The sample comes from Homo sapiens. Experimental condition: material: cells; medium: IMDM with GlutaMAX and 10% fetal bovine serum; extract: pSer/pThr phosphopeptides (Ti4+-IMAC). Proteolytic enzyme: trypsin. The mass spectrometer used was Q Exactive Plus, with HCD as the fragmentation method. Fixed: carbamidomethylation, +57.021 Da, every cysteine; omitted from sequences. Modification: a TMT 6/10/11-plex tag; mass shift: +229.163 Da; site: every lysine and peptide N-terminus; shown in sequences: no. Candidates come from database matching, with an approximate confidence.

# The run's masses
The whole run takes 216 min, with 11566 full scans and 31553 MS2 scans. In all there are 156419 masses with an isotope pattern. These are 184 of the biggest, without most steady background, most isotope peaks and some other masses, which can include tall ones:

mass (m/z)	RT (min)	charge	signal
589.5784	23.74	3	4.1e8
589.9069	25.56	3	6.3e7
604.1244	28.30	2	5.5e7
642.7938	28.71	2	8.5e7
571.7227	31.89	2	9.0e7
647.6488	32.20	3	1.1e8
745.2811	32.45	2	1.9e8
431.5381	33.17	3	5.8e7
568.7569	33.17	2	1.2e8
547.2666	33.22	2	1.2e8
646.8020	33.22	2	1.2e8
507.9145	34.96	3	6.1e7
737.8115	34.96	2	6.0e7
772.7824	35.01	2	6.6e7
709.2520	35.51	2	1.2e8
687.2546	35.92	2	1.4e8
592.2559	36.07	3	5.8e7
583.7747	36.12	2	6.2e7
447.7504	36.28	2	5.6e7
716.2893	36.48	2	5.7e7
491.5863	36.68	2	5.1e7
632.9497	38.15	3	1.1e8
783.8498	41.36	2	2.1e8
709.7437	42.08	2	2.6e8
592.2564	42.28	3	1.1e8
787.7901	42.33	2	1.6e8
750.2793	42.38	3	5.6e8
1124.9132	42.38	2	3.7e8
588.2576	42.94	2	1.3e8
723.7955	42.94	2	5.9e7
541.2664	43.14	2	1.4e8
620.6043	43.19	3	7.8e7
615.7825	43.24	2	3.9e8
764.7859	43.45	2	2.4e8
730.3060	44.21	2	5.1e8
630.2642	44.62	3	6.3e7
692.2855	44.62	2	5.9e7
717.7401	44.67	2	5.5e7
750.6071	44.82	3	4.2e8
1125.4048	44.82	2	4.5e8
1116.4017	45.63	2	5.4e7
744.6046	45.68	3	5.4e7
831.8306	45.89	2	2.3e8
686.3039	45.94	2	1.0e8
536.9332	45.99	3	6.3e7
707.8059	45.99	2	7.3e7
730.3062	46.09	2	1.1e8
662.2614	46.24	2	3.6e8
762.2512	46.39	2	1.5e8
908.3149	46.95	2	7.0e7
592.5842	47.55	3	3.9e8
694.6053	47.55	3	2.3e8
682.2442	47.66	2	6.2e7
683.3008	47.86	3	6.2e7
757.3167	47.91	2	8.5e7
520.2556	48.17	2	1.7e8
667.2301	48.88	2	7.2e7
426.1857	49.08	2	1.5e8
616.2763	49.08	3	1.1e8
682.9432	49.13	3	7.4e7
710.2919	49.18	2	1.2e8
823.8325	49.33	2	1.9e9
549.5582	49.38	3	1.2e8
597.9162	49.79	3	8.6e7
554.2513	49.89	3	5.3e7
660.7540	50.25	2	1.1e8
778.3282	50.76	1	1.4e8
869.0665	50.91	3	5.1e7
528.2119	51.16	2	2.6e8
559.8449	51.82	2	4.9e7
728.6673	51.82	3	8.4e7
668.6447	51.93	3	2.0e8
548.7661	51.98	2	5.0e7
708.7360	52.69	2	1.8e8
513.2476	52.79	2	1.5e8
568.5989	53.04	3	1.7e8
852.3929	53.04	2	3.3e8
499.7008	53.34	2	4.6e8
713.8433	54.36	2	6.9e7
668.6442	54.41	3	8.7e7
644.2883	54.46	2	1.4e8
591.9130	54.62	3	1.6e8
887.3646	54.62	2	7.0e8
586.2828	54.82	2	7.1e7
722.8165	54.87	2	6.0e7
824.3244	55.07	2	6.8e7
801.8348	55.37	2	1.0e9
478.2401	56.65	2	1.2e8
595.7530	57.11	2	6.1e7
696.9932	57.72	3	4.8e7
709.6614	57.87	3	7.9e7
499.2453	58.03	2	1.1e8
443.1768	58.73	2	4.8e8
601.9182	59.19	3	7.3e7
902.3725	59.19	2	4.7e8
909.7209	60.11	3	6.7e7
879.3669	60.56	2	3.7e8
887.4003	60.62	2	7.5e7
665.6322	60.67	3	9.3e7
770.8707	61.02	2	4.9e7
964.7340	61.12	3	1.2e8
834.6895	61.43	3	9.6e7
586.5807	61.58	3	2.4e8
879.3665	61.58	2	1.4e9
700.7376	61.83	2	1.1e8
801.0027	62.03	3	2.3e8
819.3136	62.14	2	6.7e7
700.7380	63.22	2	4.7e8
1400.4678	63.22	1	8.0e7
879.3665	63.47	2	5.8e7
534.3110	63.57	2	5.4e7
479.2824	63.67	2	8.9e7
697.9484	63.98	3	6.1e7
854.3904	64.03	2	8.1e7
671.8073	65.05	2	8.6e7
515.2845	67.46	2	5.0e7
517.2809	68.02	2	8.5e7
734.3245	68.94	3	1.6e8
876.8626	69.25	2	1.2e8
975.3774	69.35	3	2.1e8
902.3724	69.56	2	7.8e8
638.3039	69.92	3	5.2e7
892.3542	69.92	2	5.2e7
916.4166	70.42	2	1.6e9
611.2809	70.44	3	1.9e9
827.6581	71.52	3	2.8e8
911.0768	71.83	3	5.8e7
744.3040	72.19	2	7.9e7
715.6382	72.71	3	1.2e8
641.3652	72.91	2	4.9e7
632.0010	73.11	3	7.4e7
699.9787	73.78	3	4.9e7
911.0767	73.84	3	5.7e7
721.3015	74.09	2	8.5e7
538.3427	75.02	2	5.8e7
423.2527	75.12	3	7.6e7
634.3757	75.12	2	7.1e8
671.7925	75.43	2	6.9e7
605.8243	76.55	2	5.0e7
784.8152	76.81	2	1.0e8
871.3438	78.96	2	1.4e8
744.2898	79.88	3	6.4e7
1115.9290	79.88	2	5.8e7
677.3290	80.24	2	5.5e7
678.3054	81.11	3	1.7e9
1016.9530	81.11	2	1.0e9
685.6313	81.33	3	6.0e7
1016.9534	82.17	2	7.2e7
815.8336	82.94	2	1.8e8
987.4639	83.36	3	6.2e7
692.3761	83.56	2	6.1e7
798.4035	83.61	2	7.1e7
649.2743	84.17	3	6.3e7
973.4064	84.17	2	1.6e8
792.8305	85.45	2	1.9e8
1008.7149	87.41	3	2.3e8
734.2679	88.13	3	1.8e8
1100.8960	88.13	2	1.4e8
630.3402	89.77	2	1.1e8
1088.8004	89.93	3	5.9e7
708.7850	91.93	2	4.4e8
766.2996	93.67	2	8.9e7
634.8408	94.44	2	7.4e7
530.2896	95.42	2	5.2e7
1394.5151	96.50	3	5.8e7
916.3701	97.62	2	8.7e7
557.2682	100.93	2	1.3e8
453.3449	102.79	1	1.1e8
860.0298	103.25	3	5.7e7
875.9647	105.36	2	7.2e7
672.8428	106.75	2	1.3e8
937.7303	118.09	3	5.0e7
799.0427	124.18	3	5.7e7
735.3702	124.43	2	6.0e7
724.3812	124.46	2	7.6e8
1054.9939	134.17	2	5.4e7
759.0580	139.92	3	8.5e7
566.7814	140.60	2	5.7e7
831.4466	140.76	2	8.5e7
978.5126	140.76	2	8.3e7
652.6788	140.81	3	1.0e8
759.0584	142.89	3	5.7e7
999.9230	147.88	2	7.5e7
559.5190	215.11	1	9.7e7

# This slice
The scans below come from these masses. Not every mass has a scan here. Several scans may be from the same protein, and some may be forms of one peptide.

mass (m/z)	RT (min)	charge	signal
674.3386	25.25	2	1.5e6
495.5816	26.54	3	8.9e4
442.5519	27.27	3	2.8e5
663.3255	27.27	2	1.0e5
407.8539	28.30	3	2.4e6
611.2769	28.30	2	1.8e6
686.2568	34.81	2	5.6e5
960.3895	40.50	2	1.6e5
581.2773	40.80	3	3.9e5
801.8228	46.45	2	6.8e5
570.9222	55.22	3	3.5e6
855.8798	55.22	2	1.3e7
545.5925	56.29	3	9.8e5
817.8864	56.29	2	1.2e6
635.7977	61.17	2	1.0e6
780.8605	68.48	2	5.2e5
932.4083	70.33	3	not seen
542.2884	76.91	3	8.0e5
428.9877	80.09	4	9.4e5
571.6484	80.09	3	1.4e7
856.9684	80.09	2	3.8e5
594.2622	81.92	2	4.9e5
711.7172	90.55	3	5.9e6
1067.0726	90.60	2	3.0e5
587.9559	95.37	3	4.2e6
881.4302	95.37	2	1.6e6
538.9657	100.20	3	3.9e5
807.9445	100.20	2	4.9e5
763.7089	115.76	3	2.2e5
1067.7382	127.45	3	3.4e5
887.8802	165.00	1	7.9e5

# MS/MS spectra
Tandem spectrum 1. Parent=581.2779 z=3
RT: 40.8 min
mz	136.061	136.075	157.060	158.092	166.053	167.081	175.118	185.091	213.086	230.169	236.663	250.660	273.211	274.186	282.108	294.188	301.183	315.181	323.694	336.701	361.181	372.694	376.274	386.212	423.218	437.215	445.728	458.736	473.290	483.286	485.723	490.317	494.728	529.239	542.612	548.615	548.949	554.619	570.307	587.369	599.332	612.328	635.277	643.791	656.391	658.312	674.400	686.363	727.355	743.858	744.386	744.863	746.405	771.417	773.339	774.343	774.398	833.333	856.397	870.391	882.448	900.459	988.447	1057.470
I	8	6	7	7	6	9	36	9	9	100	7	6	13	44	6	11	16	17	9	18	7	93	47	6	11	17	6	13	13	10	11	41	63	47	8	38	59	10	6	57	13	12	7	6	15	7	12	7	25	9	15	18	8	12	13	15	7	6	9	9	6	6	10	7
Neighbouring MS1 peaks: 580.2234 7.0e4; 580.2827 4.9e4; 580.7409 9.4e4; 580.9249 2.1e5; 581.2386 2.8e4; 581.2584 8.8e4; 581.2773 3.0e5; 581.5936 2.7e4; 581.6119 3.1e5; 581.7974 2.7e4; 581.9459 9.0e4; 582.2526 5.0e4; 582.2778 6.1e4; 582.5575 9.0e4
Fragment matches: y1 +K 376.274, y2 +N 490.317, y3 +P 587.369, y3++ 294.188, b2++ +RN 250.660, b3++ +E 315.181, b4 +D 744.386, b4++ 372.694, b5++ +E 437.215, b6 +D 988.447, b6++ 494.728, y2-NH3 473.290, y4-H3PO4 656.391, y5-H3PO4 771.417, y5-H3PO4++ 386.212, y6-H3PO4 900.459, b2-NH3 483.286, b3-NH3 612.328, b4-NH3 727.355, b5-NH3 856.397, b6-H2O++ 485.723, b7-H3PO4 1057.470, b7-H3PO4++ 529.239, parent-H3PO4+++ 548.615, whole tag 230.169, parent-H3PO4+++ 13C 548.949
Candidate: RNEDEDS[Phospho]PNK
ID confidence: 0.99
Source protein: Large ribosomal subunit protein eL31 (RPL31, P62899)

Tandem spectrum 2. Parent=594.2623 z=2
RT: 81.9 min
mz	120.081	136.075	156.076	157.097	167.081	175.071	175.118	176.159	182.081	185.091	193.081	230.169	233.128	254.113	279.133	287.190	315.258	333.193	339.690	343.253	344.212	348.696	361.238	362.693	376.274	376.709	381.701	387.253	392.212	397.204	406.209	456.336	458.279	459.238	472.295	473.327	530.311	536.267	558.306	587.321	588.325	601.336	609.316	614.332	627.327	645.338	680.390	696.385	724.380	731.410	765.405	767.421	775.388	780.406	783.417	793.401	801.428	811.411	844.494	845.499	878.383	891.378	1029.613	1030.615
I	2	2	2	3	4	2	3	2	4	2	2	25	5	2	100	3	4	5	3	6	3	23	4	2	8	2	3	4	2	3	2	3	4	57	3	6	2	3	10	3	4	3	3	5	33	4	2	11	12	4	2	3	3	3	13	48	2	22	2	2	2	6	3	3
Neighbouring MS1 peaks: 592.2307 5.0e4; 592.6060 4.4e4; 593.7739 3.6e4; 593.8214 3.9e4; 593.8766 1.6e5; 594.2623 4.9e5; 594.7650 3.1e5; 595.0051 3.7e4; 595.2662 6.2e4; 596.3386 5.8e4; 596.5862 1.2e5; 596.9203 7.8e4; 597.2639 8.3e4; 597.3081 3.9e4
Fragment matches: y1 +Y 182.081, y2 +P 279.133, b1 +G 287.190, b2 +G 344.212, b3 +D 459.238, b4 +V 558.306, b5-H3PO4 627.327, b6-H3PO4 724.380, b7-H3PO4 811.411, b7-H2O 891.378, a4 530.311, int(PS-CO) 157.097, int(PS-H2O) 167.081, int(PS) 185.091, immonium Y 136.075, whole tag 230.169
Candidate: GGDVS[Phospho]PSPY
ID confidence: 0.90
Competing matches: GGDVSPS[Phospho]PY (0.10)
These differ only in where the modification sits.
Source protein: Cyclin-dependent kinase 13 (CDK13, Q14004)

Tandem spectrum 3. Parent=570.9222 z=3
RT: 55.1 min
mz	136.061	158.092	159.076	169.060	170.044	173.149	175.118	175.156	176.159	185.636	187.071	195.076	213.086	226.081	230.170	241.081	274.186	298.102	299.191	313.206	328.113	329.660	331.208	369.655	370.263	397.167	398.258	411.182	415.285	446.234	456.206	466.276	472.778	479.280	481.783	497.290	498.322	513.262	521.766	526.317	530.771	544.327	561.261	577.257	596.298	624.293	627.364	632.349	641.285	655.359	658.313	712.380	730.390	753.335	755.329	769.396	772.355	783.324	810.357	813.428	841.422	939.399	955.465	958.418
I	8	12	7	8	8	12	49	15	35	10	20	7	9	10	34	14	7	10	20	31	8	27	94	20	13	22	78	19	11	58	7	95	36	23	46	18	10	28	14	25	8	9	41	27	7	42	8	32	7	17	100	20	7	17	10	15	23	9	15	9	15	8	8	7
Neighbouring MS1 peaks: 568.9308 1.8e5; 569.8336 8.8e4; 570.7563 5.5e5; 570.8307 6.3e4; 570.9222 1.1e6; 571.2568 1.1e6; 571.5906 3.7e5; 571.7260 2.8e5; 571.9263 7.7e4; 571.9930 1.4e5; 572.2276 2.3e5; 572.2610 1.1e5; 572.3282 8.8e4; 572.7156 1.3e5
Fragment matches: y1 +R 175.118, y2 +V 274.186, y3 +G 331.208, y4 +D 446.234, y5 +D 561.261, y6 +P 658.313, y6++ 329.660, y7 +N 772.355, y9 +GE 958.418, b1 +S[Phospho] 397.167, b3 +VQ 624.293, b4 +E 753.335, b5 +G 810.357, b6 +E 939.399, y1-NH3 158.092, y6-NH3 641.285, y7-NH3 755.329, b2-H3PO4 398.258, b3-H3PO4 526.317, b4-H3PO4 655.359, b5-H3PO4 712.380, b6-H3PO4 841.422, b7-H3PO4 955.465, a3 596.298, int(EG-CO) 159.076, int(EG-H2O) 169.060, int(EG) 187.071, int(PD) 213.086, int(PDD) 328.113, whole tag 230.170
Candidate: S[Phospho]VQEGENPDDGVR
ID confidence: 0.99
Source protein: RNA-binding protein 34 (RBM34, P42696)

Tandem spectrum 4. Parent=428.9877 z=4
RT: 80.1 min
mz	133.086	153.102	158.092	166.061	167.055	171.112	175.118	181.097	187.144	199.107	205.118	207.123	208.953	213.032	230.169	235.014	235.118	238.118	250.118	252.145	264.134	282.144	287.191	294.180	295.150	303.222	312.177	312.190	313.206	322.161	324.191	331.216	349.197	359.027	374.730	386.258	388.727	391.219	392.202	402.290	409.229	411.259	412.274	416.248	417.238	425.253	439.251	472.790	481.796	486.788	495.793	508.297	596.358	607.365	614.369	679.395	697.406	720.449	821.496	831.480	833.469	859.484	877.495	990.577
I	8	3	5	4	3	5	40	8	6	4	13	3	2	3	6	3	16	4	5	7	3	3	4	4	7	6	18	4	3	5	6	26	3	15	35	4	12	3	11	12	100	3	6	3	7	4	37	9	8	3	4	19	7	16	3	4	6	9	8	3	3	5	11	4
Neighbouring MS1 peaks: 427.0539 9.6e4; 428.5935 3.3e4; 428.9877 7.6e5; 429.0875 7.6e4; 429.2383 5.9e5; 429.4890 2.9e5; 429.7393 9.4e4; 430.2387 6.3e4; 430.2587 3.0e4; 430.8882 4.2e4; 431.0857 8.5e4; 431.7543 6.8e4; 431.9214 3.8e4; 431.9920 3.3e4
Fragment matches: y1 +R 175.118, y2 +H 312.177, y3 +P 409.229, y3++ 205.118, y4 +V 508.297, y5 +V 607.365, y6 +L 720.449, y7 +T 821.496, b1 +T 331.216, b4 +VPS 614.369, y1-NH3 158.092, y2-NH3 295.150, y3-H2O 391.219, y3-NH3 392.202, b2-H2O 412.274, b4-H2O 596.358, b5-H3PO4 697.406, a1 303.222, a2 402.290, int(PT-CO) 171.112, int(PT-H2O) 181.097, int(PT) 199.107, int(PH-CO) 207.123, int(PH) 235.118, int(PTL-H2O) 294.180, int(PTL) 312.190, int(PTLV) 411.259, whole tag 230.169
Candidate: TVPST[Phospho]PTLVVPHR
ID confidence: 0.90
Competing matches: TVPS[Phospho]TPTLVVPHR (0.10)
These differ only in where the modification sits.
Source protein: Nucleoprotein TPR (TPR, P12270)

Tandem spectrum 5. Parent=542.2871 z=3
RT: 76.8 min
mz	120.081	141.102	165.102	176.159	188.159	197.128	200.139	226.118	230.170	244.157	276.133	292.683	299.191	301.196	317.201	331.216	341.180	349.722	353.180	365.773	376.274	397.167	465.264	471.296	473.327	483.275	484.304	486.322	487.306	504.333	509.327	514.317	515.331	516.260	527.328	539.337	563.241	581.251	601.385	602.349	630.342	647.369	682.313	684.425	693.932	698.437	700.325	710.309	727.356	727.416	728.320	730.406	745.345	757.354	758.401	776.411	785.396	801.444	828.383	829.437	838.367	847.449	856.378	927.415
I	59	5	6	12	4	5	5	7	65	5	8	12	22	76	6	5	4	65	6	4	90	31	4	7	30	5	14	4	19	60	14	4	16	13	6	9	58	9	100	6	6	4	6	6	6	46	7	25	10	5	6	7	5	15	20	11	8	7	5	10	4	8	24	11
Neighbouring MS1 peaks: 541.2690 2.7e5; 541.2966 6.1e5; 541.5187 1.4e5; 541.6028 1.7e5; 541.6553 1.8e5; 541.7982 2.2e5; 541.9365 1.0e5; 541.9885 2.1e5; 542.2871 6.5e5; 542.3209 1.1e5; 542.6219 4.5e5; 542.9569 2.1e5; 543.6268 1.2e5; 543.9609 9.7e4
Fragment matches: y1 +K 376.274, y2 +Q 504.333, y3 +P 601.385, y3++ 301.196, y4 +P 698.437, y4++ 349.722, b1 +S[Phospho] 397.167, b3 +PS 581.251, b4 +F 728.320, b5 +Q 856.378, b6 +A 927.415, y2-H2O 486.322, y2-NH3 487.306, y2-NH3++ 244.157, y3-NH3++ 292.683, b3-H3PO4 483.275, b3-H2O 563.241, b4-H3PO4 630.342, b4-H2O 710.309, b5-H3PO4 758.401, b5-H2O 838.367, b6-H3PO4 829.437, a4 700.325, a5 828.383, int(PQ) 226.118, int(FQ) 276.133, immonium F 120.081, whole tag 230.170
Candidate: S[Phospho]PSFQAPPQK
ID confidence: 0.99
Source protein: WAS/WASL-interacting protein family member 3 (WIPF3, A6NGB9)

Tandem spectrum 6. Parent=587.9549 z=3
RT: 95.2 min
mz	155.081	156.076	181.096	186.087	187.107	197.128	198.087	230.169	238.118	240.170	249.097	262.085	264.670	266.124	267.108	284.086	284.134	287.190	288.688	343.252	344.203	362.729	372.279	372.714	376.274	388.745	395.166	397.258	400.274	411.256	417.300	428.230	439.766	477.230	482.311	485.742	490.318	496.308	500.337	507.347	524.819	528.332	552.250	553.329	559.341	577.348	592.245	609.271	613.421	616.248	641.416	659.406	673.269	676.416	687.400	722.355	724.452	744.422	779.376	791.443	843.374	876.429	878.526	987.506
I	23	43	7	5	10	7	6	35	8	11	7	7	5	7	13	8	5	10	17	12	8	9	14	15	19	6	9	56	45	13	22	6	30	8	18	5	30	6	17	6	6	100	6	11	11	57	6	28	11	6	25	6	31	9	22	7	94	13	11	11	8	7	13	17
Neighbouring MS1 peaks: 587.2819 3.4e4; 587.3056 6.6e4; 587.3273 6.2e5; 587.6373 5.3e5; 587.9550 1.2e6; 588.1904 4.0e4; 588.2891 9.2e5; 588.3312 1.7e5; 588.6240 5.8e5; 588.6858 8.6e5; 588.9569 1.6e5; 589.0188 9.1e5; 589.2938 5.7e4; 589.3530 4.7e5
Fragment matches: y1 +H 156.076, y2 +Q 284.134, y5 +GM[Oxidation]Q 616.248, y6 +G 673.269, y8 +GI 843.374, b1 +G 287.190, b2 +L 400.274, b3 +Q 528.332, b4 +L 641.416, y2-H2O 266.124, y2-NH3 267.108, y3-NH3 395.166, y3-NH3++ 198.087, y5-CH4SO 552.250, y6-CH4SO 609.271, y7-CH4SO 722.355, y8-CH4SO 779.376, y9-CH4SO 876.429, b5-H3PO4 724.452, b7-H3PO4 878.526, a2 372.279, a3 500.337, a4 613.421, int(GGM[Oxidation]) 262.085, whole tag 230.169
Candidate: GLQLT[Phospho]PGIGGM[Oxidation]QQH
ID confidence: 0.99
Source protein: Nucleoprotein TPR (TPR, P12270)

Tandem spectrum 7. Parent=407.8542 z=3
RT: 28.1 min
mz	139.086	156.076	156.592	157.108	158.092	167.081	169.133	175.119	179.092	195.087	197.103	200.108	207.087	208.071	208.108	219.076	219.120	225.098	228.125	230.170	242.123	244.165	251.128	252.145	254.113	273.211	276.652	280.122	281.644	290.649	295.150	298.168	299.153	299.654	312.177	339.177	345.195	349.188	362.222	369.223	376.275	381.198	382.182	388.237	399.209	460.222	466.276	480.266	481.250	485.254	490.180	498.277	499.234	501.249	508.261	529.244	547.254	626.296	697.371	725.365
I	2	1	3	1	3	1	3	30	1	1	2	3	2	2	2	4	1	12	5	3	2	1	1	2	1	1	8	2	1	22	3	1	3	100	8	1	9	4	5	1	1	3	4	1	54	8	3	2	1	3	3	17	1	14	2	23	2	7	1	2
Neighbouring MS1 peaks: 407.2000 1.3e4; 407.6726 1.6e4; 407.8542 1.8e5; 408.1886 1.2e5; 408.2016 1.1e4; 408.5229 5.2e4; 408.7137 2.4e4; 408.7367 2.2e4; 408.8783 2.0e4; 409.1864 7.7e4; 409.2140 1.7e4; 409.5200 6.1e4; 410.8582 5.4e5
Fragment matches: y1 +R 175.119, y2 +H 312.177, y2++ 156.592, y3 +S 399.209, y3++ 200.108, y4 +V 498.277, y5++ +P 298.168, b1 +D 345.195, b2 +D 460.222, y1-H2O 157.108, y1-NH3 158.092, y2-NH3 295.150, y3-H2O 381.198, y3-NH3 382.182, y4-H2O 480.266, y4-NH3 481.250, b3-H3PO4 529.244, b4-H3PO4 626.296, b5-H3PO4 725.365, int(SH-CO) 197.103, int(SH-H2O) 207.087, int(SH) 225.098, whole tag 230.170
Candidate: DDS[Phospho]PVSHR
ID confidence: 0.99
Source protein: Cyclin-dependent kinase 13 (CDK13, Q14004)

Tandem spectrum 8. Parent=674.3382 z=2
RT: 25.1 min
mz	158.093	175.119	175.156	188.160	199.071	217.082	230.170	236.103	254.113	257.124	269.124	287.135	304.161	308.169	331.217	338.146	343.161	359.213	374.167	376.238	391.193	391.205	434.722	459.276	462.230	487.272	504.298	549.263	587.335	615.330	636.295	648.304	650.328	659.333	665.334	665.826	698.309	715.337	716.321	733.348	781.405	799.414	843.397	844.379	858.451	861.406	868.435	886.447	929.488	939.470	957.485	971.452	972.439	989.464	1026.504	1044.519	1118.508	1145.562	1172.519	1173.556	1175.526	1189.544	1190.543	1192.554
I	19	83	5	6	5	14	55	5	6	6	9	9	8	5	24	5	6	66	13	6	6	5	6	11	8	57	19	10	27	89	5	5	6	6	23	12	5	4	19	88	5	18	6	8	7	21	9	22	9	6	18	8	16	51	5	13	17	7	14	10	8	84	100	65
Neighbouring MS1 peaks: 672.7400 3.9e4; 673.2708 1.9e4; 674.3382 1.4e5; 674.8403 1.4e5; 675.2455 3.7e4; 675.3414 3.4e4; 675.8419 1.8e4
Fragment matches: y1 +R 175.119, y2 +E 304.161, y3 +S 391.193, y4 +A 462.230, y5 +S 549.263, y6 +S 636.295, y7 +P 733.348, y8 +Q 861.406, y9 +Q 989.464, b1 +E 359.213, b2 +Q 487.272, b3 +Q 615.330, b5 +PS 799.414, b6 +S 886.447, b7 +A 957.485, b8 +S 1044.519, b9 +E 1173.556, y1-NH3 158.093, y2-NH3 287.135, y3-NH3 374.167, y7-H2O 715.337, y7-NH3 716.321, y8-H2O 843.397, y8-NH3 844.379, y9-H2O 971.452, y9-NH3 972.439, b5-H2O 781.405, b6-H2O 868.435, b7-H2O 939.470, b8-H2O 1026.504, a1 331.217, a2 459.276, a3 587.335, a6 858.451, a7 929.488, a9 1145.562, parent-H2O++ 665.334, parent-NH3++ 665.826, int(SE-H2O) 199.071, int(SE) 217.082, int(QQ) 257.124, int(PSSA) 343.161, whole tag 230.170
Candidate: EQQPSSASER
ID confidence: 0.99
Source protein: Nucleoprotein TPR (TPR, P12270)

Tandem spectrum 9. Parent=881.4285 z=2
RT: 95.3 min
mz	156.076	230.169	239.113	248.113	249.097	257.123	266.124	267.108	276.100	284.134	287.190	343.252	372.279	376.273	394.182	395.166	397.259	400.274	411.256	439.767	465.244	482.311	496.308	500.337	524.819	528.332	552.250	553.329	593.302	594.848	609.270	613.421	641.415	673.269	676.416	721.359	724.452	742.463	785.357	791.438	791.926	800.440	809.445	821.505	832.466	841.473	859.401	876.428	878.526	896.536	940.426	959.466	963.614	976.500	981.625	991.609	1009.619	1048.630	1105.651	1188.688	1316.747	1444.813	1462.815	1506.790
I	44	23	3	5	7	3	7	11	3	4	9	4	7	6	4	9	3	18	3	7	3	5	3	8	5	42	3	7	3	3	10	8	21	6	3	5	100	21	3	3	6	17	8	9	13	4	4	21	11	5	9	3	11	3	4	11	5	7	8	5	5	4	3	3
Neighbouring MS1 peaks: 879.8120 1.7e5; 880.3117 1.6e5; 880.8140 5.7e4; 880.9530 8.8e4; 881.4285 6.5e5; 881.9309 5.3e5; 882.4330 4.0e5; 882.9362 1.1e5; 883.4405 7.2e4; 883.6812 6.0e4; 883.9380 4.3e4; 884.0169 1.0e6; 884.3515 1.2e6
Same neutral mass as scan 6, in a different charge state and at about the same time. Shared peaks include scan 6's b1, b2, b3, b4, y1, y2 and y6.
Fragment matches: y1 +H 156.076, y2 +Q 284.134, y6 673.269, y9 +PGI 940.426, b1 +G 287.190, b2 +L 400.274, b3 +Q 528.332, b4 +L 641.415, b7 +T[Phospho]PG 976.500, y2-H2O 266.124, y2-NH3 267.108, y3-H2O 394.182, y3-NH3 395.166, y5-CH4SO 552.250, y6-CH4SO 609.270, y9-CH4SO 876.428, b5-H3PO4 724.452, b6-H3PO4 821.505, b7-H3PO4 878.526, b8-H3PO4 991.609, b9-H3PO4 1048.630, b10-H3PO4 1105.651, a2 372.279, a3 500.337, a4 613.421, int(QQ) 257.123, int(M[Oxidation]Q) 276.100, whole tag 230.169
Candidate: GLQLT[Phospho]PGIGGM[Oxidation]QQH
ID confidence: 0.99
Source protein: Nucleoprotein TPR (TPR, P12270)

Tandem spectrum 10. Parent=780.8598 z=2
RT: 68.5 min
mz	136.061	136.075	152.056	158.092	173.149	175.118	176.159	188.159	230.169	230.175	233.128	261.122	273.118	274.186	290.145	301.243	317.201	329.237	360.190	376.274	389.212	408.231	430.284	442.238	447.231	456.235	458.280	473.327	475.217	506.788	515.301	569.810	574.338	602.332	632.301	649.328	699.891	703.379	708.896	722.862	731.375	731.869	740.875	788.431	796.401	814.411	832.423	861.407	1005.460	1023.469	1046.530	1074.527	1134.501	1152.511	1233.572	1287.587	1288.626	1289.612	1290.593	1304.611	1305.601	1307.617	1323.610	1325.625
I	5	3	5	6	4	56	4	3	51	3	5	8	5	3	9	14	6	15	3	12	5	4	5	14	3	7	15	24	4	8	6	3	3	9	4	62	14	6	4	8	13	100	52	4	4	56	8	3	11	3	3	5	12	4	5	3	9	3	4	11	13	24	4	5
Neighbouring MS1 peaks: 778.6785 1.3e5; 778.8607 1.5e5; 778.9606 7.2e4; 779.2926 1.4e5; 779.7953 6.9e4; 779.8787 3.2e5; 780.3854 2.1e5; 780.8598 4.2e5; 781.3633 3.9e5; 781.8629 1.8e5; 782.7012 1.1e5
Fragment matches: y1 +R 175.118, y2 +D 290.145, y3 +V 389.212, y5 +PY 649.328, b1 +V 329.237, b2 +E 458.280, b3 +G 515.301, b4 +S 602.332, b5 +E 731.375, y1-NH3 158.092, y2-NH3 273.118, y5-NH3 632.301, y7-H3PO4 861.407, y9-H3PO4 1005.460, y10-H3PO4 1134.501, b6-H3PO4 814.411, b8-H3PO4 1074.527, b10-H3PO4 1288.626, a1 301.243, a2 430.284, a4 574.338, a5 703.379, parent-H3PO4++ 731.869, int(PY-CO) 233.128, int(PY) 261.122, int(PYV) 360.190, int(PYVD) 475.217, immonium Y 136.075, whole tag 230.169
Candidate: VEGSET[Phospho]PYVDR
ID confidence: 0.99
Source protein: Splicing factor ESS-2 homolog (ESS2, Q96DF8)

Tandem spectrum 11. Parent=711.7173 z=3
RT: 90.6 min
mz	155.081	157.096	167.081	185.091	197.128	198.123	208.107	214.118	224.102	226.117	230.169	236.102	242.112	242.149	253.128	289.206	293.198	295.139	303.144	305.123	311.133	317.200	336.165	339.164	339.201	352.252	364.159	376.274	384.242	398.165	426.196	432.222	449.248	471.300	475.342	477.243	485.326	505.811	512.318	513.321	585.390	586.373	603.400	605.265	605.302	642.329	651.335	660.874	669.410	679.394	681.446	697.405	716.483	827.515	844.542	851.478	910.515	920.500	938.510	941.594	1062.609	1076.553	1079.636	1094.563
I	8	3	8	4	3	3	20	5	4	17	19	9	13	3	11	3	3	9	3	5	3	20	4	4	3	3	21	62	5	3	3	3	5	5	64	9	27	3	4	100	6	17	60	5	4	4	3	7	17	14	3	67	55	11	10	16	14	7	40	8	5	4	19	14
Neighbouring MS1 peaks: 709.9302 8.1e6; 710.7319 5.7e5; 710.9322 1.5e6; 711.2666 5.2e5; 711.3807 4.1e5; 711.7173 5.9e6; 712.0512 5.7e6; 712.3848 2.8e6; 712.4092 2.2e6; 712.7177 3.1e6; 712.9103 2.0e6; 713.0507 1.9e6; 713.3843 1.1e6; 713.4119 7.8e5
Fragment matches: y1 +K 376.274, y2 +V 475.342, y3 +Q 603.400, y4 +L 716.483, y5 +Q 844.542, y6 +P 941.594, y6++ 471.300, b1 +S 317.200, b3 +PV 513.321, b5 +PS 697.405, b7 +PG 851.478, b8 +S 938.510, y3-H2O 585.390, y3-NH3 586.373, y5-NH3 827.515, y7-H3PO4++ 505.811, b5-H2O 679.394, b8-H2O 920.500, b10-H3PO4 1094.563, a1 289.206, a3 485.326, a5 669.410, a8 910.515, int(PG) 155.081, int(PS-CO) 157.096, int(PS-H2O) 167.081, int(PS) 185.091, int(PV) 197.128, int(PQ-CO) 198.123, int(SPG-H2O) 224.102, int(PQ) 226.117, int(SPG) 242.112, int(QL) 242.149, int(PSPG) 339.164, int(PQL) 339.201, int(PSPGS) 426.196, whole tag 230.169
Candidate: SPVPSPGSSS[Phospho]PQLQVK
ID confidence: 0.95
Source protein: MICAL-like protein 1 (MICALL1, Q8N3F8)

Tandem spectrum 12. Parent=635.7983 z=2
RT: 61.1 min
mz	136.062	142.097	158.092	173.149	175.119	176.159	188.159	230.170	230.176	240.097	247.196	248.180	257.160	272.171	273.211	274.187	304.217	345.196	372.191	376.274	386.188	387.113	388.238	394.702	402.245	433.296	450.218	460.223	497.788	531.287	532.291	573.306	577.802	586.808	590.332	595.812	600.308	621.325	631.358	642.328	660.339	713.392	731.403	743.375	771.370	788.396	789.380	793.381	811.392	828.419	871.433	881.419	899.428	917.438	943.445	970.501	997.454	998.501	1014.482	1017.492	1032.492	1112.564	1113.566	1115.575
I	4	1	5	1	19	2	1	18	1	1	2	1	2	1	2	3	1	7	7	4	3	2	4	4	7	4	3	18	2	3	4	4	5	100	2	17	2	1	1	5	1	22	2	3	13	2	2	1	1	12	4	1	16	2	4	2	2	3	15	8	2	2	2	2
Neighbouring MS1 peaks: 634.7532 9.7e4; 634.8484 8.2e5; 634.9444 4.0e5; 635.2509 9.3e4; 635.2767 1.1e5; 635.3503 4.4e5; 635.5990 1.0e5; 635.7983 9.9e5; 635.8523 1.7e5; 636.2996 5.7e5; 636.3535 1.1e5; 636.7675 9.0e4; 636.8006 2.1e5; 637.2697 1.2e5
Fragment matches: y1 +R 175.119, y2 +V 274.187, y3 +Q 402.245, y4 +E 531.287, b1 +D 345.196, b2 +D 460.223, b3 +I 573.306, y1-NH3 158.092, y2-NH3 257.160, y5-H3PO4 600.308, y6-H3PO4 713.392, y7-H3PO4 828.419, b4-H3PO4 642.328, b5-H3PO4 771.370, b6-H3PO4 899.428, b7-H3PO4 998.501, parent-H3PO4++ 586.808, whole tag 230.170
Candidate: DDIS[Phospho]EQVR
ID confidence: 0.99
Source protein: Transmembrane protein 184C (TMEM184C, Q9NVA4)

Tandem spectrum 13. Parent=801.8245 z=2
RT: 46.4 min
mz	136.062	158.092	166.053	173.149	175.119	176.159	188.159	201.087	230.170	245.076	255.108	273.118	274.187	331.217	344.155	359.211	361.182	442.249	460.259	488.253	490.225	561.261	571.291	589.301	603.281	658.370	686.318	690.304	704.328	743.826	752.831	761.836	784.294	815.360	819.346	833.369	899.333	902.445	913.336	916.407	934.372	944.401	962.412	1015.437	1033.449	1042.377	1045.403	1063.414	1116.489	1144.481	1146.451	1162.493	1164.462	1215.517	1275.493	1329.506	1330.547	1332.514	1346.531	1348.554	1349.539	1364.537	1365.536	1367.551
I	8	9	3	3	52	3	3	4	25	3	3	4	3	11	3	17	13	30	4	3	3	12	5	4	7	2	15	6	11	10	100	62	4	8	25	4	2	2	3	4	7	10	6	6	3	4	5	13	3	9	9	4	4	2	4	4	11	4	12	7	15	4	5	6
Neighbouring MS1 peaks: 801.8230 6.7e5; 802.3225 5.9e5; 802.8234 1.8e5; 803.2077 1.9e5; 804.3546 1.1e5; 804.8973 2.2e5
Fragment matches: y1 +R 175.119, y3 +AD 361.182, y4 +E 490.225, y5 +A 561.261, y6 +E 690.304, y7 +E 819.346, y8 +D 934.372, y9 +E 1063.414, b1 +E 359.211, b4 +T[Phospho]ED 784.294, b5 +E 913.336, b6 +E 1042.377, y1-NH3 158.092, y2-NH3 273.118, y3-NH3 344.155, y9-H2O 1045.403, y10-H3PO4 1146.451, b2-H3PO4 442.249, b3-H3PO4 571.291, b4-H3PO4 686.318, b5-H3PO4 815.360, b6-H3PO4 944.401, b7-H3PO4 1015.437, b8-H3PO4 1144.481, b9-H3PO4 1215.517, b10-H3PO4 1330.547, a1 331.217, parent-H3PO4++ 752.831, int(EA) 201.087, int(ED) 245.076, whole tag 230.170
Candidate: ET[Phospho]EDEEAEADR
ID confidence: 0.99
Source protein: Apolipoprotein B receptor (APOBR, Q0VD83)

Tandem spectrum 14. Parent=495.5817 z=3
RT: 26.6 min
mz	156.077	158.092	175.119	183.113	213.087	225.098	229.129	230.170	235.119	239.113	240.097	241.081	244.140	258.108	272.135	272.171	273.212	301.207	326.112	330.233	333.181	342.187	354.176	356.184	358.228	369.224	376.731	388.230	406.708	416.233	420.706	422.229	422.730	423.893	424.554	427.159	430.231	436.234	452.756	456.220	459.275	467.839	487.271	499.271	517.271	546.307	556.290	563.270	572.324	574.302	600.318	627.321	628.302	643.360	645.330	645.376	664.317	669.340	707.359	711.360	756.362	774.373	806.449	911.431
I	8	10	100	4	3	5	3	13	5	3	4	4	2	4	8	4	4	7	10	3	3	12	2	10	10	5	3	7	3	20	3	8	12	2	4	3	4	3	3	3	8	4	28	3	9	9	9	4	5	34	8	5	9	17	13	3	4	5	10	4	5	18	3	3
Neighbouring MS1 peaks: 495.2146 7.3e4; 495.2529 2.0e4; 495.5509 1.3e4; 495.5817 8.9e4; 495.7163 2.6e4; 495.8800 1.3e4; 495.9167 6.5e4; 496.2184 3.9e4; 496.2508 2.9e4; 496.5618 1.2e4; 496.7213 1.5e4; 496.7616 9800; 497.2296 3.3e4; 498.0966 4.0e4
Fragment matches: y1 +R 175.119, y3 +VN 388.230, y4 +E 517.271, y5 +Q 645.330, y6 +E 774.373, y7 +H 911.431, y7++ 456.220, b1 +Q 358.228, b2 +E 487.271, b3 +S 574.302, b4 +H 711.360, b4++ 356.184, b5++ +E 420.706, y1-NH3 158.092, y2-NH3 272.135, y5-H2O 627.321, y5-NH3 628.302, y6-H2O 756.362, b3-H2O 556.290, a1 330.233, a2 459.275, a3 546.307, int(SH) 225.098, int(EQ-H2O) 240.097, int(EQ) 258.108, whole tag 230.170
Candidate: QESHEQEVNR
ID confidence: 0.99
Source protein: Apolipoprotein B receptor (APOBR, Q0VD83)

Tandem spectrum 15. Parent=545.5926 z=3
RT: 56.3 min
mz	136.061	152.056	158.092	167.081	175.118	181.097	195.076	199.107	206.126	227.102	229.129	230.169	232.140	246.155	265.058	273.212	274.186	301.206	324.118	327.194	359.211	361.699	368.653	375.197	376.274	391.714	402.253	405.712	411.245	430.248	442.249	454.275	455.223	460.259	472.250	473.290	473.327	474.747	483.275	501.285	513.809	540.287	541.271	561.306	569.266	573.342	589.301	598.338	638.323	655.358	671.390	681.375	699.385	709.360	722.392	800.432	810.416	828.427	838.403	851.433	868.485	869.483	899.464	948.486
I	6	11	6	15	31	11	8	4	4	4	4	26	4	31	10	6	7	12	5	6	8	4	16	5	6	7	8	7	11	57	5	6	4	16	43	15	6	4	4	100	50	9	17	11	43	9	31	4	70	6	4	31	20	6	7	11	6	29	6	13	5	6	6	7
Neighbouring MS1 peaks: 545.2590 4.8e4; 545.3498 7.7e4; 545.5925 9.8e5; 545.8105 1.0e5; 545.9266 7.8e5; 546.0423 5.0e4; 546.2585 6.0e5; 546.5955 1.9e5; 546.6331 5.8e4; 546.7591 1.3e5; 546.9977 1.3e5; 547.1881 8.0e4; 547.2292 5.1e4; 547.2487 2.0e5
Fragment matches: y1 +R 175.118, y2 +V 274.186, y3 +H 411.245, y3++ 206.126, y4 +E 540.287, b1 +E 359.211, b2 +T 460.259, b3 +E 589.301, y1-NH3 158.092, y6-H3PO4 722.392, y6-H3PO4++ 361.699, y7-H3PO4 851.433, y8-H3PO4 948.486, y8-H3PO4++ 474.747, b2-H2O 442.249, a3 561.306, whole tag 230.169
Candidate: ETEPES[Phospho]LEHVR
ID confidence: 0.99
Source protein: Apolipoprotein B receptor (APOBR, Q0VD83)

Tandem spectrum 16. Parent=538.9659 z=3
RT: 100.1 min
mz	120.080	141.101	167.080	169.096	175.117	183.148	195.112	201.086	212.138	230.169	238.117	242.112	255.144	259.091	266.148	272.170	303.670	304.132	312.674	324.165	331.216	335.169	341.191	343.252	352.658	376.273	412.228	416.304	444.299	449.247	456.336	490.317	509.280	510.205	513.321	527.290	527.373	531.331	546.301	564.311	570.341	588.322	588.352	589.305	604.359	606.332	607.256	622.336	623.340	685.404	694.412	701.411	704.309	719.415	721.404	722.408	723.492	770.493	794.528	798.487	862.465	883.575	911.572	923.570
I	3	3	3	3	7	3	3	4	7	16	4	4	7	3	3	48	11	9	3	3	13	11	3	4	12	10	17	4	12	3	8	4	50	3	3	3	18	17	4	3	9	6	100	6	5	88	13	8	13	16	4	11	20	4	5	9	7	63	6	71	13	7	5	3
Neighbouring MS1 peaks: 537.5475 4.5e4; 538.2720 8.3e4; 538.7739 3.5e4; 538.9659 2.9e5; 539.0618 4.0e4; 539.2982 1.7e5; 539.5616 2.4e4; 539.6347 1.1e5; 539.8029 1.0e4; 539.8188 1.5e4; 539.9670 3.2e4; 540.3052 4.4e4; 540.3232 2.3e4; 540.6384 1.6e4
Fragment matches: y1 +R 175.117, y2 +P 272.170, y4 +AS[Phospho] 510.205, y5 +P 607.256, y5++ 304.132, y6 +P 704.309, y6++ 352.658, b1 +T 331.216, b2 +I 444.299, b3 +S 531.331, b4 +G 588.352, b5 +P 685.404, b6 +L 798.487, b7 +I 911.572, y2-NH3 255.144, y3-H3PO4 341.191, y4-H3PO4 412.228, y5-H3PO4 509.280, y6-H3PO4 606.332, y6-H3PO4++ 303.670, y7-H3PO4 719.415, b3-H2O 513.321, b4-H2O 570.341, a2 416.304, a6 770.493, a7 883.575, int(PA-CO) 141.101, int(PA) 169.096, int(PP) 195.112, int(SGP) 242.112, int(PPA) 266.148, whole tag 230.169
Candidate: TISGPLIPPAS[Phospho]PR
ID confidence: 0.99
Source protein: WAS/WASL-interacting protein family member 3 (WIPF3, A6NGB9)

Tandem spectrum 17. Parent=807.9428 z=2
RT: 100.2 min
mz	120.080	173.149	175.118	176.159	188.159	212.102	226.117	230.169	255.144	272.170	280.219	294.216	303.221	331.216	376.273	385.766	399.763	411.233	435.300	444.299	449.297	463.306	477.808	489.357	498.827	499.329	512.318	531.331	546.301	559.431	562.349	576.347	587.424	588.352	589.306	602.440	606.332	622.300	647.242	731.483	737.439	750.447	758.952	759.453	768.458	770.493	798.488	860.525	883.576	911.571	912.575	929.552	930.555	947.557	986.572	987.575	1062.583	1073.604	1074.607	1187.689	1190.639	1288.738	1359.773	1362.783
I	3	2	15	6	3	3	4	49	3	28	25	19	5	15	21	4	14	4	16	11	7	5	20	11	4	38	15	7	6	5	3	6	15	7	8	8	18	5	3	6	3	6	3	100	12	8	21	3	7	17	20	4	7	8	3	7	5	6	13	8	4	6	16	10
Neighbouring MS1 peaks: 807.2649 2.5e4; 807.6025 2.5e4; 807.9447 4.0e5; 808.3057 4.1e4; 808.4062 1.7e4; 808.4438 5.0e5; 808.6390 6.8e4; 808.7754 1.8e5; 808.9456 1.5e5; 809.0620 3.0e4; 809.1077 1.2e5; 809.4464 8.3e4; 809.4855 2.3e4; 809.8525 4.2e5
Same neutral mass as scan 16, in a different charge state and at about the same time. Shared peaks include that scan's b1, b2, b3, b4, b6, b7, y1 and y2.
Fragment matches: y1 +R 175.118, y2 +P 272.170, b1 +T 331.216, b2 +I 444.299, b3 +S 531.331, b4 +G 588.352, b6 +PL 798.488, b7 +I 911.571, y2-NH3 255.144, y6-H3PO4 606.332, y9-H3PO4 929.552, y10-H3PO4 986.572, y11-H3PO4 1073.604, a1 303.221, a6 770.493, a7 883.576, parent-H3PO4++ 758.952, whole tag 230.169
Candidate: TISGPLIPPAS[Phospho]PR
ID confidence: 0.99
Source protein: WAS/WASL-interacting protein family member 3 (WIPF3, A6NGB9)

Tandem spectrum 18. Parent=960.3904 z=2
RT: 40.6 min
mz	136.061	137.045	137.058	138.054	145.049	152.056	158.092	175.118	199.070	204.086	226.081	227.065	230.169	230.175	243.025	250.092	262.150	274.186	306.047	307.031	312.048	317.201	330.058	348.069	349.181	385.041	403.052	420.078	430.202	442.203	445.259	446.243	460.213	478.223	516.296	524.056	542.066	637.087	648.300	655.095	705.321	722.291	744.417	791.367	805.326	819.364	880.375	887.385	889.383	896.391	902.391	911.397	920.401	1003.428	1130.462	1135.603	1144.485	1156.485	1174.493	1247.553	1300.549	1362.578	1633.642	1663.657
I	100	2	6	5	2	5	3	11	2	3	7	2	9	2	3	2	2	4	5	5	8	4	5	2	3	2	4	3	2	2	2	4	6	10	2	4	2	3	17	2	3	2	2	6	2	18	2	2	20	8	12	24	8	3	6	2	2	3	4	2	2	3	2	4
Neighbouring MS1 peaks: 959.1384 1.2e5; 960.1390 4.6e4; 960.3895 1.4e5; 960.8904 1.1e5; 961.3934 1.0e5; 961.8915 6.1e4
Fragment matches: y1 +R 175.118, y2 +S 262.150, y3 +S 349.181, y4 +E 478.223, y6 +ED 722.291, b1 +S 317.201, b2 +E 446.243, b4 +SD 648.300, b5 +G 705.321, b6 +N 819.364, y1-NH3 158.092, y4-H2O 460.213, y7-H3PO4 805.326, y9-H3PO4 1003.428, y11-H3PO4 1174.493, a6 791.367, parent-H3PO4++ 911.397, whole tag 230.169
Candidate: SESDGNPTT[Phospho]EDESSR
ID confidence: 0.80
Competing matches: SESDGNPT[Phospho]TEDESSR (0.10)
These differ only in where the modification sits.
Source protein: Homeobox protein SIX5 (SIX5, Q8N196)

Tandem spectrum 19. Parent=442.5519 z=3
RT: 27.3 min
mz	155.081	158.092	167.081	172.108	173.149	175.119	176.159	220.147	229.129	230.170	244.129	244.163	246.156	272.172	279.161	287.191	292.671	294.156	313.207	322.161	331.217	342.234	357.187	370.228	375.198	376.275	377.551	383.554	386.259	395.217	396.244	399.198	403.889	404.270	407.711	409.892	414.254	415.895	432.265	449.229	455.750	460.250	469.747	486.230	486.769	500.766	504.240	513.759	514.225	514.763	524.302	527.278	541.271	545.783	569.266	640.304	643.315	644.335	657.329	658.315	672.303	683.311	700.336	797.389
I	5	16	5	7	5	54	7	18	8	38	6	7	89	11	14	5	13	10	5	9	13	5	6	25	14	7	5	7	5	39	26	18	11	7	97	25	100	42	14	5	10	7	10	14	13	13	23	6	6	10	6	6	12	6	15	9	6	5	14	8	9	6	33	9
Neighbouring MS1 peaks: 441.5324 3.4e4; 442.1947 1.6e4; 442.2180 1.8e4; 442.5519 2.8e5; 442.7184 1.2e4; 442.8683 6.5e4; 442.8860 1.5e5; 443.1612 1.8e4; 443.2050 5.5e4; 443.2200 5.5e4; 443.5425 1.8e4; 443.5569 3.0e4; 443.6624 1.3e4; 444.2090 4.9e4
Fragment matches: y1 +R 175.119, y2 +A 246.156, y3 +E 375.198, y4 +E 504.240, y7++ +PGR 407.711, b1 +T 331.217, y1-NH3 158.092, y2-NH3 229.129, y3-H2O 357.187, y4-H2O 486.230, y5-NH3 643.315, y5-NH3++ 322.161, y6-NH3 700.336, y7-NH3 797.389, y7-NH3++ 399.198, y8-H3PO4++ 449.229, b2-H3PO4 414.254, b8-H3PO4++ 527.278, parent-H3PO4+++ 409.892, int(PG) 155.081, int(PGREE) 569.266, int(PGREEA) 640.304, whole tag 230.170
Candidate: TT[Phospho]PGREEAR
ID confidence: 0.99
Source protein: Apolipoprotein B receptor (APOBR, Q0VD83)

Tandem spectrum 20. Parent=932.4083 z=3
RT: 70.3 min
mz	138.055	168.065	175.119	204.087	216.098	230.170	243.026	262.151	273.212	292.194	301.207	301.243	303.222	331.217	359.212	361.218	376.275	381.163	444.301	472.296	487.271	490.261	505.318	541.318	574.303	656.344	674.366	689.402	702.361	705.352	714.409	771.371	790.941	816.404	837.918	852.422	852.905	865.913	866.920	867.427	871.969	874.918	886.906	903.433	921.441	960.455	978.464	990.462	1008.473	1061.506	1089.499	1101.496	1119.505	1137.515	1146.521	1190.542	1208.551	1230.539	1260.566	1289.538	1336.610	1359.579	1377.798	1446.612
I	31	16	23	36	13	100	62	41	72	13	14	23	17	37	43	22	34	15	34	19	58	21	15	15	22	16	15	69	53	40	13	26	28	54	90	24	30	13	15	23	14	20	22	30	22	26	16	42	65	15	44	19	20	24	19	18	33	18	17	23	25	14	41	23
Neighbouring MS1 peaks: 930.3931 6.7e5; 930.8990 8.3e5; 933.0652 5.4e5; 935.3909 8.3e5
Fragment matches: y1 +R 175.119, y2 +S 262.151, y3 +V 361.218, y4 +E 490.261, y6 +SQ 705.352, y7 +F 852.422, b1 +A 301.207, b3 +AD 487.271, b4 +S 574.303, b5 +Q 702.361, b6 +N 816.404, b7 +S 903.433, b8 +G 960.455, b9 +E 1089.499, b10 +G 1146.521, b11 +N 1260.566, y8-H3PO4 921.441, y9-H3PO4 1008.473, y10-H3PO4 1137.515, y11-H3PO4 1208.551, y13-H3PO4 1336.610, a1 273.212, a5 674.366, a9 1061.506, whole tag 230.170
Candidate: AADSQNSGEGNTGAAESS[Phospho]FSQEVSR
ID confidence: 0.95
Source protein: Nucleoprotein TPR (TPR, P12270)

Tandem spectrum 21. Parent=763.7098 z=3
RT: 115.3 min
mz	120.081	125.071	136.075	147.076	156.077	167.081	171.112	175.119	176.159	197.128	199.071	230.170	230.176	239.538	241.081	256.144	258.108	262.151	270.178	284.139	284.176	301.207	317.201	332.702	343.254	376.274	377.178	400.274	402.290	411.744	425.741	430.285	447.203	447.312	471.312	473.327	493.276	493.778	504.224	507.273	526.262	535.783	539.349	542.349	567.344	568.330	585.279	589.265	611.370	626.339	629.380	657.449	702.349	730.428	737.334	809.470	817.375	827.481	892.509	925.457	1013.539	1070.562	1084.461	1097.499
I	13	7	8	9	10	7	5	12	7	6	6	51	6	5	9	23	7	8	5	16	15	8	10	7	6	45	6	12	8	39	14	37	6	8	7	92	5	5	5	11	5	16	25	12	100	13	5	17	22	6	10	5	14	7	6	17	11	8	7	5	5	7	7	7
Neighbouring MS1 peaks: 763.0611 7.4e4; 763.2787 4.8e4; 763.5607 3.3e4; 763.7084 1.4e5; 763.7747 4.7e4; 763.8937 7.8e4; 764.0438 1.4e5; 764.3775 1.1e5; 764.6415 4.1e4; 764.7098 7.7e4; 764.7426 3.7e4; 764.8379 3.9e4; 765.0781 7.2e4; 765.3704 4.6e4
Fragment matches: y1 +K 376.274, y2 +P 473.327, y6 925.457, b1 +S 317.201, b2 +L 430.285, b3 +H 567.344, b3++ 284.176, b4++ +P 332.702, b5++ +W 425.741, b6 +Y 1013.539, b6++ 507.273, b7 +G 1070.562, b7++ 535.783, y3-H3PO4 542.349, y4-H3PO4 629.380, y5-H3PO4 730.428, y6-H3PO4 827.481, a2 402.290, a3 539.349, int(GI) 171.112, int(PW-CO) 256.144, int(PW) 284.139, int(PWY) 447.203, int(PWYG) 504.224, immonium Y 136.075, whole tag 230.170
Candidate: SLHPWYGIT[Phospho]PTSS[Phospho]PK
ID confidence: 0.90
Competing matches: SLHPWYGIT[Phospho]PTS[Phospho]SPK (0.05)
These differ only in where the modification sits.
Source protein: MICAL-like protein 1 (MICALL1, Q8N3F8)

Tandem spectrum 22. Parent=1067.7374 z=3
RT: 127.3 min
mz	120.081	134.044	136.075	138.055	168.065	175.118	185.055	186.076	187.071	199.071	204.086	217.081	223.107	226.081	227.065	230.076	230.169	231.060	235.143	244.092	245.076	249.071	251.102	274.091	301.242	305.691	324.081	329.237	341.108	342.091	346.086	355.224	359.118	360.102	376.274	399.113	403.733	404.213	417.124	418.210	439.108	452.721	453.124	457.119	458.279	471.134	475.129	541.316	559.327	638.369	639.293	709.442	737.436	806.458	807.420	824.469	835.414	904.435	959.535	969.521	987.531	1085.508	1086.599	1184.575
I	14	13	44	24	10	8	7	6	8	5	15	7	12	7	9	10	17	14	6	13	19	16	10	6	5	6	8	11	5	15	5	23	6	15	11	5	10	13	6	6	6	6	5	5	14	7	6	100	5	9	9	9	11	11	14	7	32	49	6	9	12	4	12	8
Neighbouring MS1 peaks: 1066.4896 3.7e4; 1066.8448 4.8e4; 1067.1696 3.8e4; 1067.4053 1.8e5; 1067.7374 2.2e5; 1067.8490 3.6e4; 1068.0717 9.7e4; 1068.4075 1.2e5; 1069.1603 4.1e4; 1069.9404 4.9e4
Fragment matches: y1 +D 134.044, y2 +D 249.071, b1 +V 329.237, b2 +E 458.279, b3 +T[Phospho] 639.293, b5 +PV 835.414, b7 +SY 1085.508, b8 +V 1184.575, y2-H2O 231.060, y3-H2O 360.102, y4-H2O 475.129, b3-H3PO4 541.316, b4-H3PO4 638.369, b5-H3PO4 737.436, b6-H3PO4 824.469, b6-H2O 904.435, b7-H3PO4 987.531, b8-H3PO4 1086.599, a1 301.242, a5 807.420, int(GE) 187.071, int(ED-CO) 217.081, int(SY-CO) 223.107, int(NE-H2O) 226.081, int(ED-H2O) 227.065, int(ND) 230.076, int(NE) 244.092, int(ED) 245.076, int(SY) 251.102, int(END-H2O) 341.108, int(DDD) 346.086, int(END) 359.118, int(GEDD) 417.124, immonium F 120.081, immonium Y 136.075, whole tag 230.169
Candidate: VET[Phospho]PVSYVGEDDEEDDDFNENDEDD as its M+1 isotope
ID confidence: 0.90
Source protein: Transcription factor Dp-1 (TFDP1, Q14186)

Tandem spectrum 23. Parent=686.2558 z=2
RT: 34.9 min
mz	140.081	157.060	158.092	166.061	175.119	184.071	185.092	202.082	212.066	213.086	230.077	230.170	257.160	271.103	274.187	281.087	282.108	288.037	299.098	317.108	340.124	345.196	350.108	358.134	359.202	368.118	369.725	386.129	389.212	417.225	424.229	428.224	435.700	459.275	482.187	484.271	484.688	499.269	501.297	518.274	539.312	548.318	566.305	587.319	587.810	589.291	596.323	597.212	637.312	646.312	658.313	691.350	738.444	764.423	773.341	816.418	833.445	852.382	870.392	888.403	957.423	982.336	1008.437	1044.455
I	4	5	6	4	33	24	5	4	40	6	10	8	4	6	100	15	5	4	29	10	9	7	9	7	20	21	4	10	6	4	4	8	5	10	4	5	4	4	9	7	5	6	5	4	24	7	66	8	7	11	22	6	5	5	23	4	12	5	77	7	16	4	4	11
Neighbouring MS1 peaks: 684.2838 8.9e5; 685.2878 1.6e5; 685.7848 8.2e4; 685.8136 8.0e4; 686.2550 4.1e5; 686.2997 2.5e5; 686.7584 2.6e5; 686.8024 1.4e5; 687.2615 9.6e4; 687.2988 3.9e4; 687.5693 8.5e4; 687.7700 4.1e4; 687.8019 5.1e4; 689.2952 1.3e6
Fragment matches: none
Candidate: not identified

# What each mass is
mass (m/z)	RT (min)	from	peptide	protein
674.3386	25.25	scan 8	EQQPSSASER	TPR
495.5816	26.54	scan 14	QESHEQEVNR	APOBR
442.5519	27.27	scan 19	TT[Phospho]PGREEAR	APOBR
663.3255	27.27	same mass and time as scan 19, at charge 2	TT[Phospho]PGREEAR	APOBR
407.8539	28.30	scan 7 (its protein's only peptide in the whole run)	DDS[Phospho]PVSHR	CDK13 (rests on one peptide)
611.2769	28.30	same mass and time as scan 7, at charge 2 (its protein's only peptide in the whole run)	DDS[Phospho]PVSHR	CDK13 (rests on one peptide)
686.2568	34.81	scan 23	unknown	-
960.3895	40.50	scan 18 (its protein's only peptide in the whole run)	SESDGNPTT[Phospho]EDESSR (site uncertain)	SIX5 (rests on one peptide)
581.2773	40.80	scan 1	RNEDEDS[Phospho]PNK	RPL31
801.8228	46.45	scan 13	ET[Phospho]EDEEAEADR	APOBR
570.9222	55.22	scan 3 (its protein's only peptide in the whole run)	S[Phospho]VQEGENPDDGVR	RBM34 (rests on one peptide)
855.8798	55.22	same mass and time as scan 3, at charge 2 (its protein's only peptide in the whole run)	S[Phospho]VQEGENPDDGVR	RBM34 (rests on one peptide)
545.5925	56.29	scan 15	ETEPES[Phospho]LEHVR	APOBR
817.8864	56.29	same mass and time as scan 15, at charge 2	ETEPES[Phospho]LEHVR	APOBR
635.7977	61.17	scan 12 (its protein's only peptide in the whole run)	DDIS[Phospho]EQVR	TMEM184C (rests on one peptide)
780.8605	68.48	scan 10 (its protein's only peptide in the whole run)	VEGSET[Phospho]PYVDR	ESS2 (rests on one peptide)
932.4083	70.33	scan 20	AADSQNSGEGNTGAAESS[Phospho]FSQEVSR	TPR
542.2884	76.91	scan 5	S[Phospho]PSFQAPPQK	WIPF3
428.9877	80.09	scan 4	TVPST[Phospho]PTLVVPHR (site uncertain)	TPR
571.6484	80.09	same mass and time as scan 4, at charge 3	TVPST[Phospho]PTLVVPHR (site uncertain)	TPR
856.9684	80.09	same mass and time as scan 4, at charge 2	TVPST[Phospho]PTLVVPHR (site uncertain)	TPR
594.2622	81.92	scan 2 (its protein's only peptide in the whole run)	GGDVS[Phospho]PSPY (site uncertain)	CDK13 (rests on one peptide)
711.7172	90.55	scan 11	SPVPSPGSSS[Phospho]PQLQVK	MICALL1
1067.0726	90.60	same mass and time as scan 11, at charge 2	SPVPSPGSSS[Phospho]PQLQVK	MICALL1
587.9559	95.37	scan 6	GLQLT[Phospho]PGIGGM[Oxidation]QQH	TPR
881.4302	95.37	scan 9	GLQLT[Phospho]PGIGGM[Oxidation]QQH	TPR
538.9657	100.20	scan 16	TISGPLIPPAS[Phospho]PR	WIPF3
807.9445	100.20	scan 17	TISGPLIPPAS[Phospho]PR	WIPF3
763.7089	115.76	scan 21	SLHPWYGIT[Phospho]PTSS[Phospho]PK (site uncertain)	MICALL1
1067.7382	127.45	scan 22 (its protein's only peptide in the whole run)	VET[Phospho]PVSYVGEDDEEDDDFNENDEDD as its M+1 isotope	TFDP1 (rests on one peptide)
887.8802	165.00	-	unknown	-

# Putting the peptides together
- Scans 2 and 7: 2 peptides of Cyclin-dependent kinase 13 (CDK13, Q14004). These scans cover residues 323-330 and 379-387 of its 1512 residues.
- Scans 4, 6, 8, 9 and 20: 4 peptides of Nucleoprotein TPR (TPR, P12270). These scans cover residues 2031-2065, 2112-2125 and 2133-2145 of its 2363 residues.
- Scans 5, 16 and 17: 2 peptides of WAS/WASL-interacting protein family member 3 (WIPF3, A6NGB9). These scans cover residues 139-151 and 330-339 of its 483 residues.
- Scans 11 and 21: 2 peptides of MICAL-like protein 1 (MICALL1, Q8N3F8). These scans cover residues 459-473 and 612-627 of its 863 residues.
- Scans 13, 14, 15 and 19: 4 peptides of Apolipoprotein B receptor (APOBR, Q0VD83). These scans cover residues 160-169, 285-293, 724-734 and 934-944 of its 1097 residues.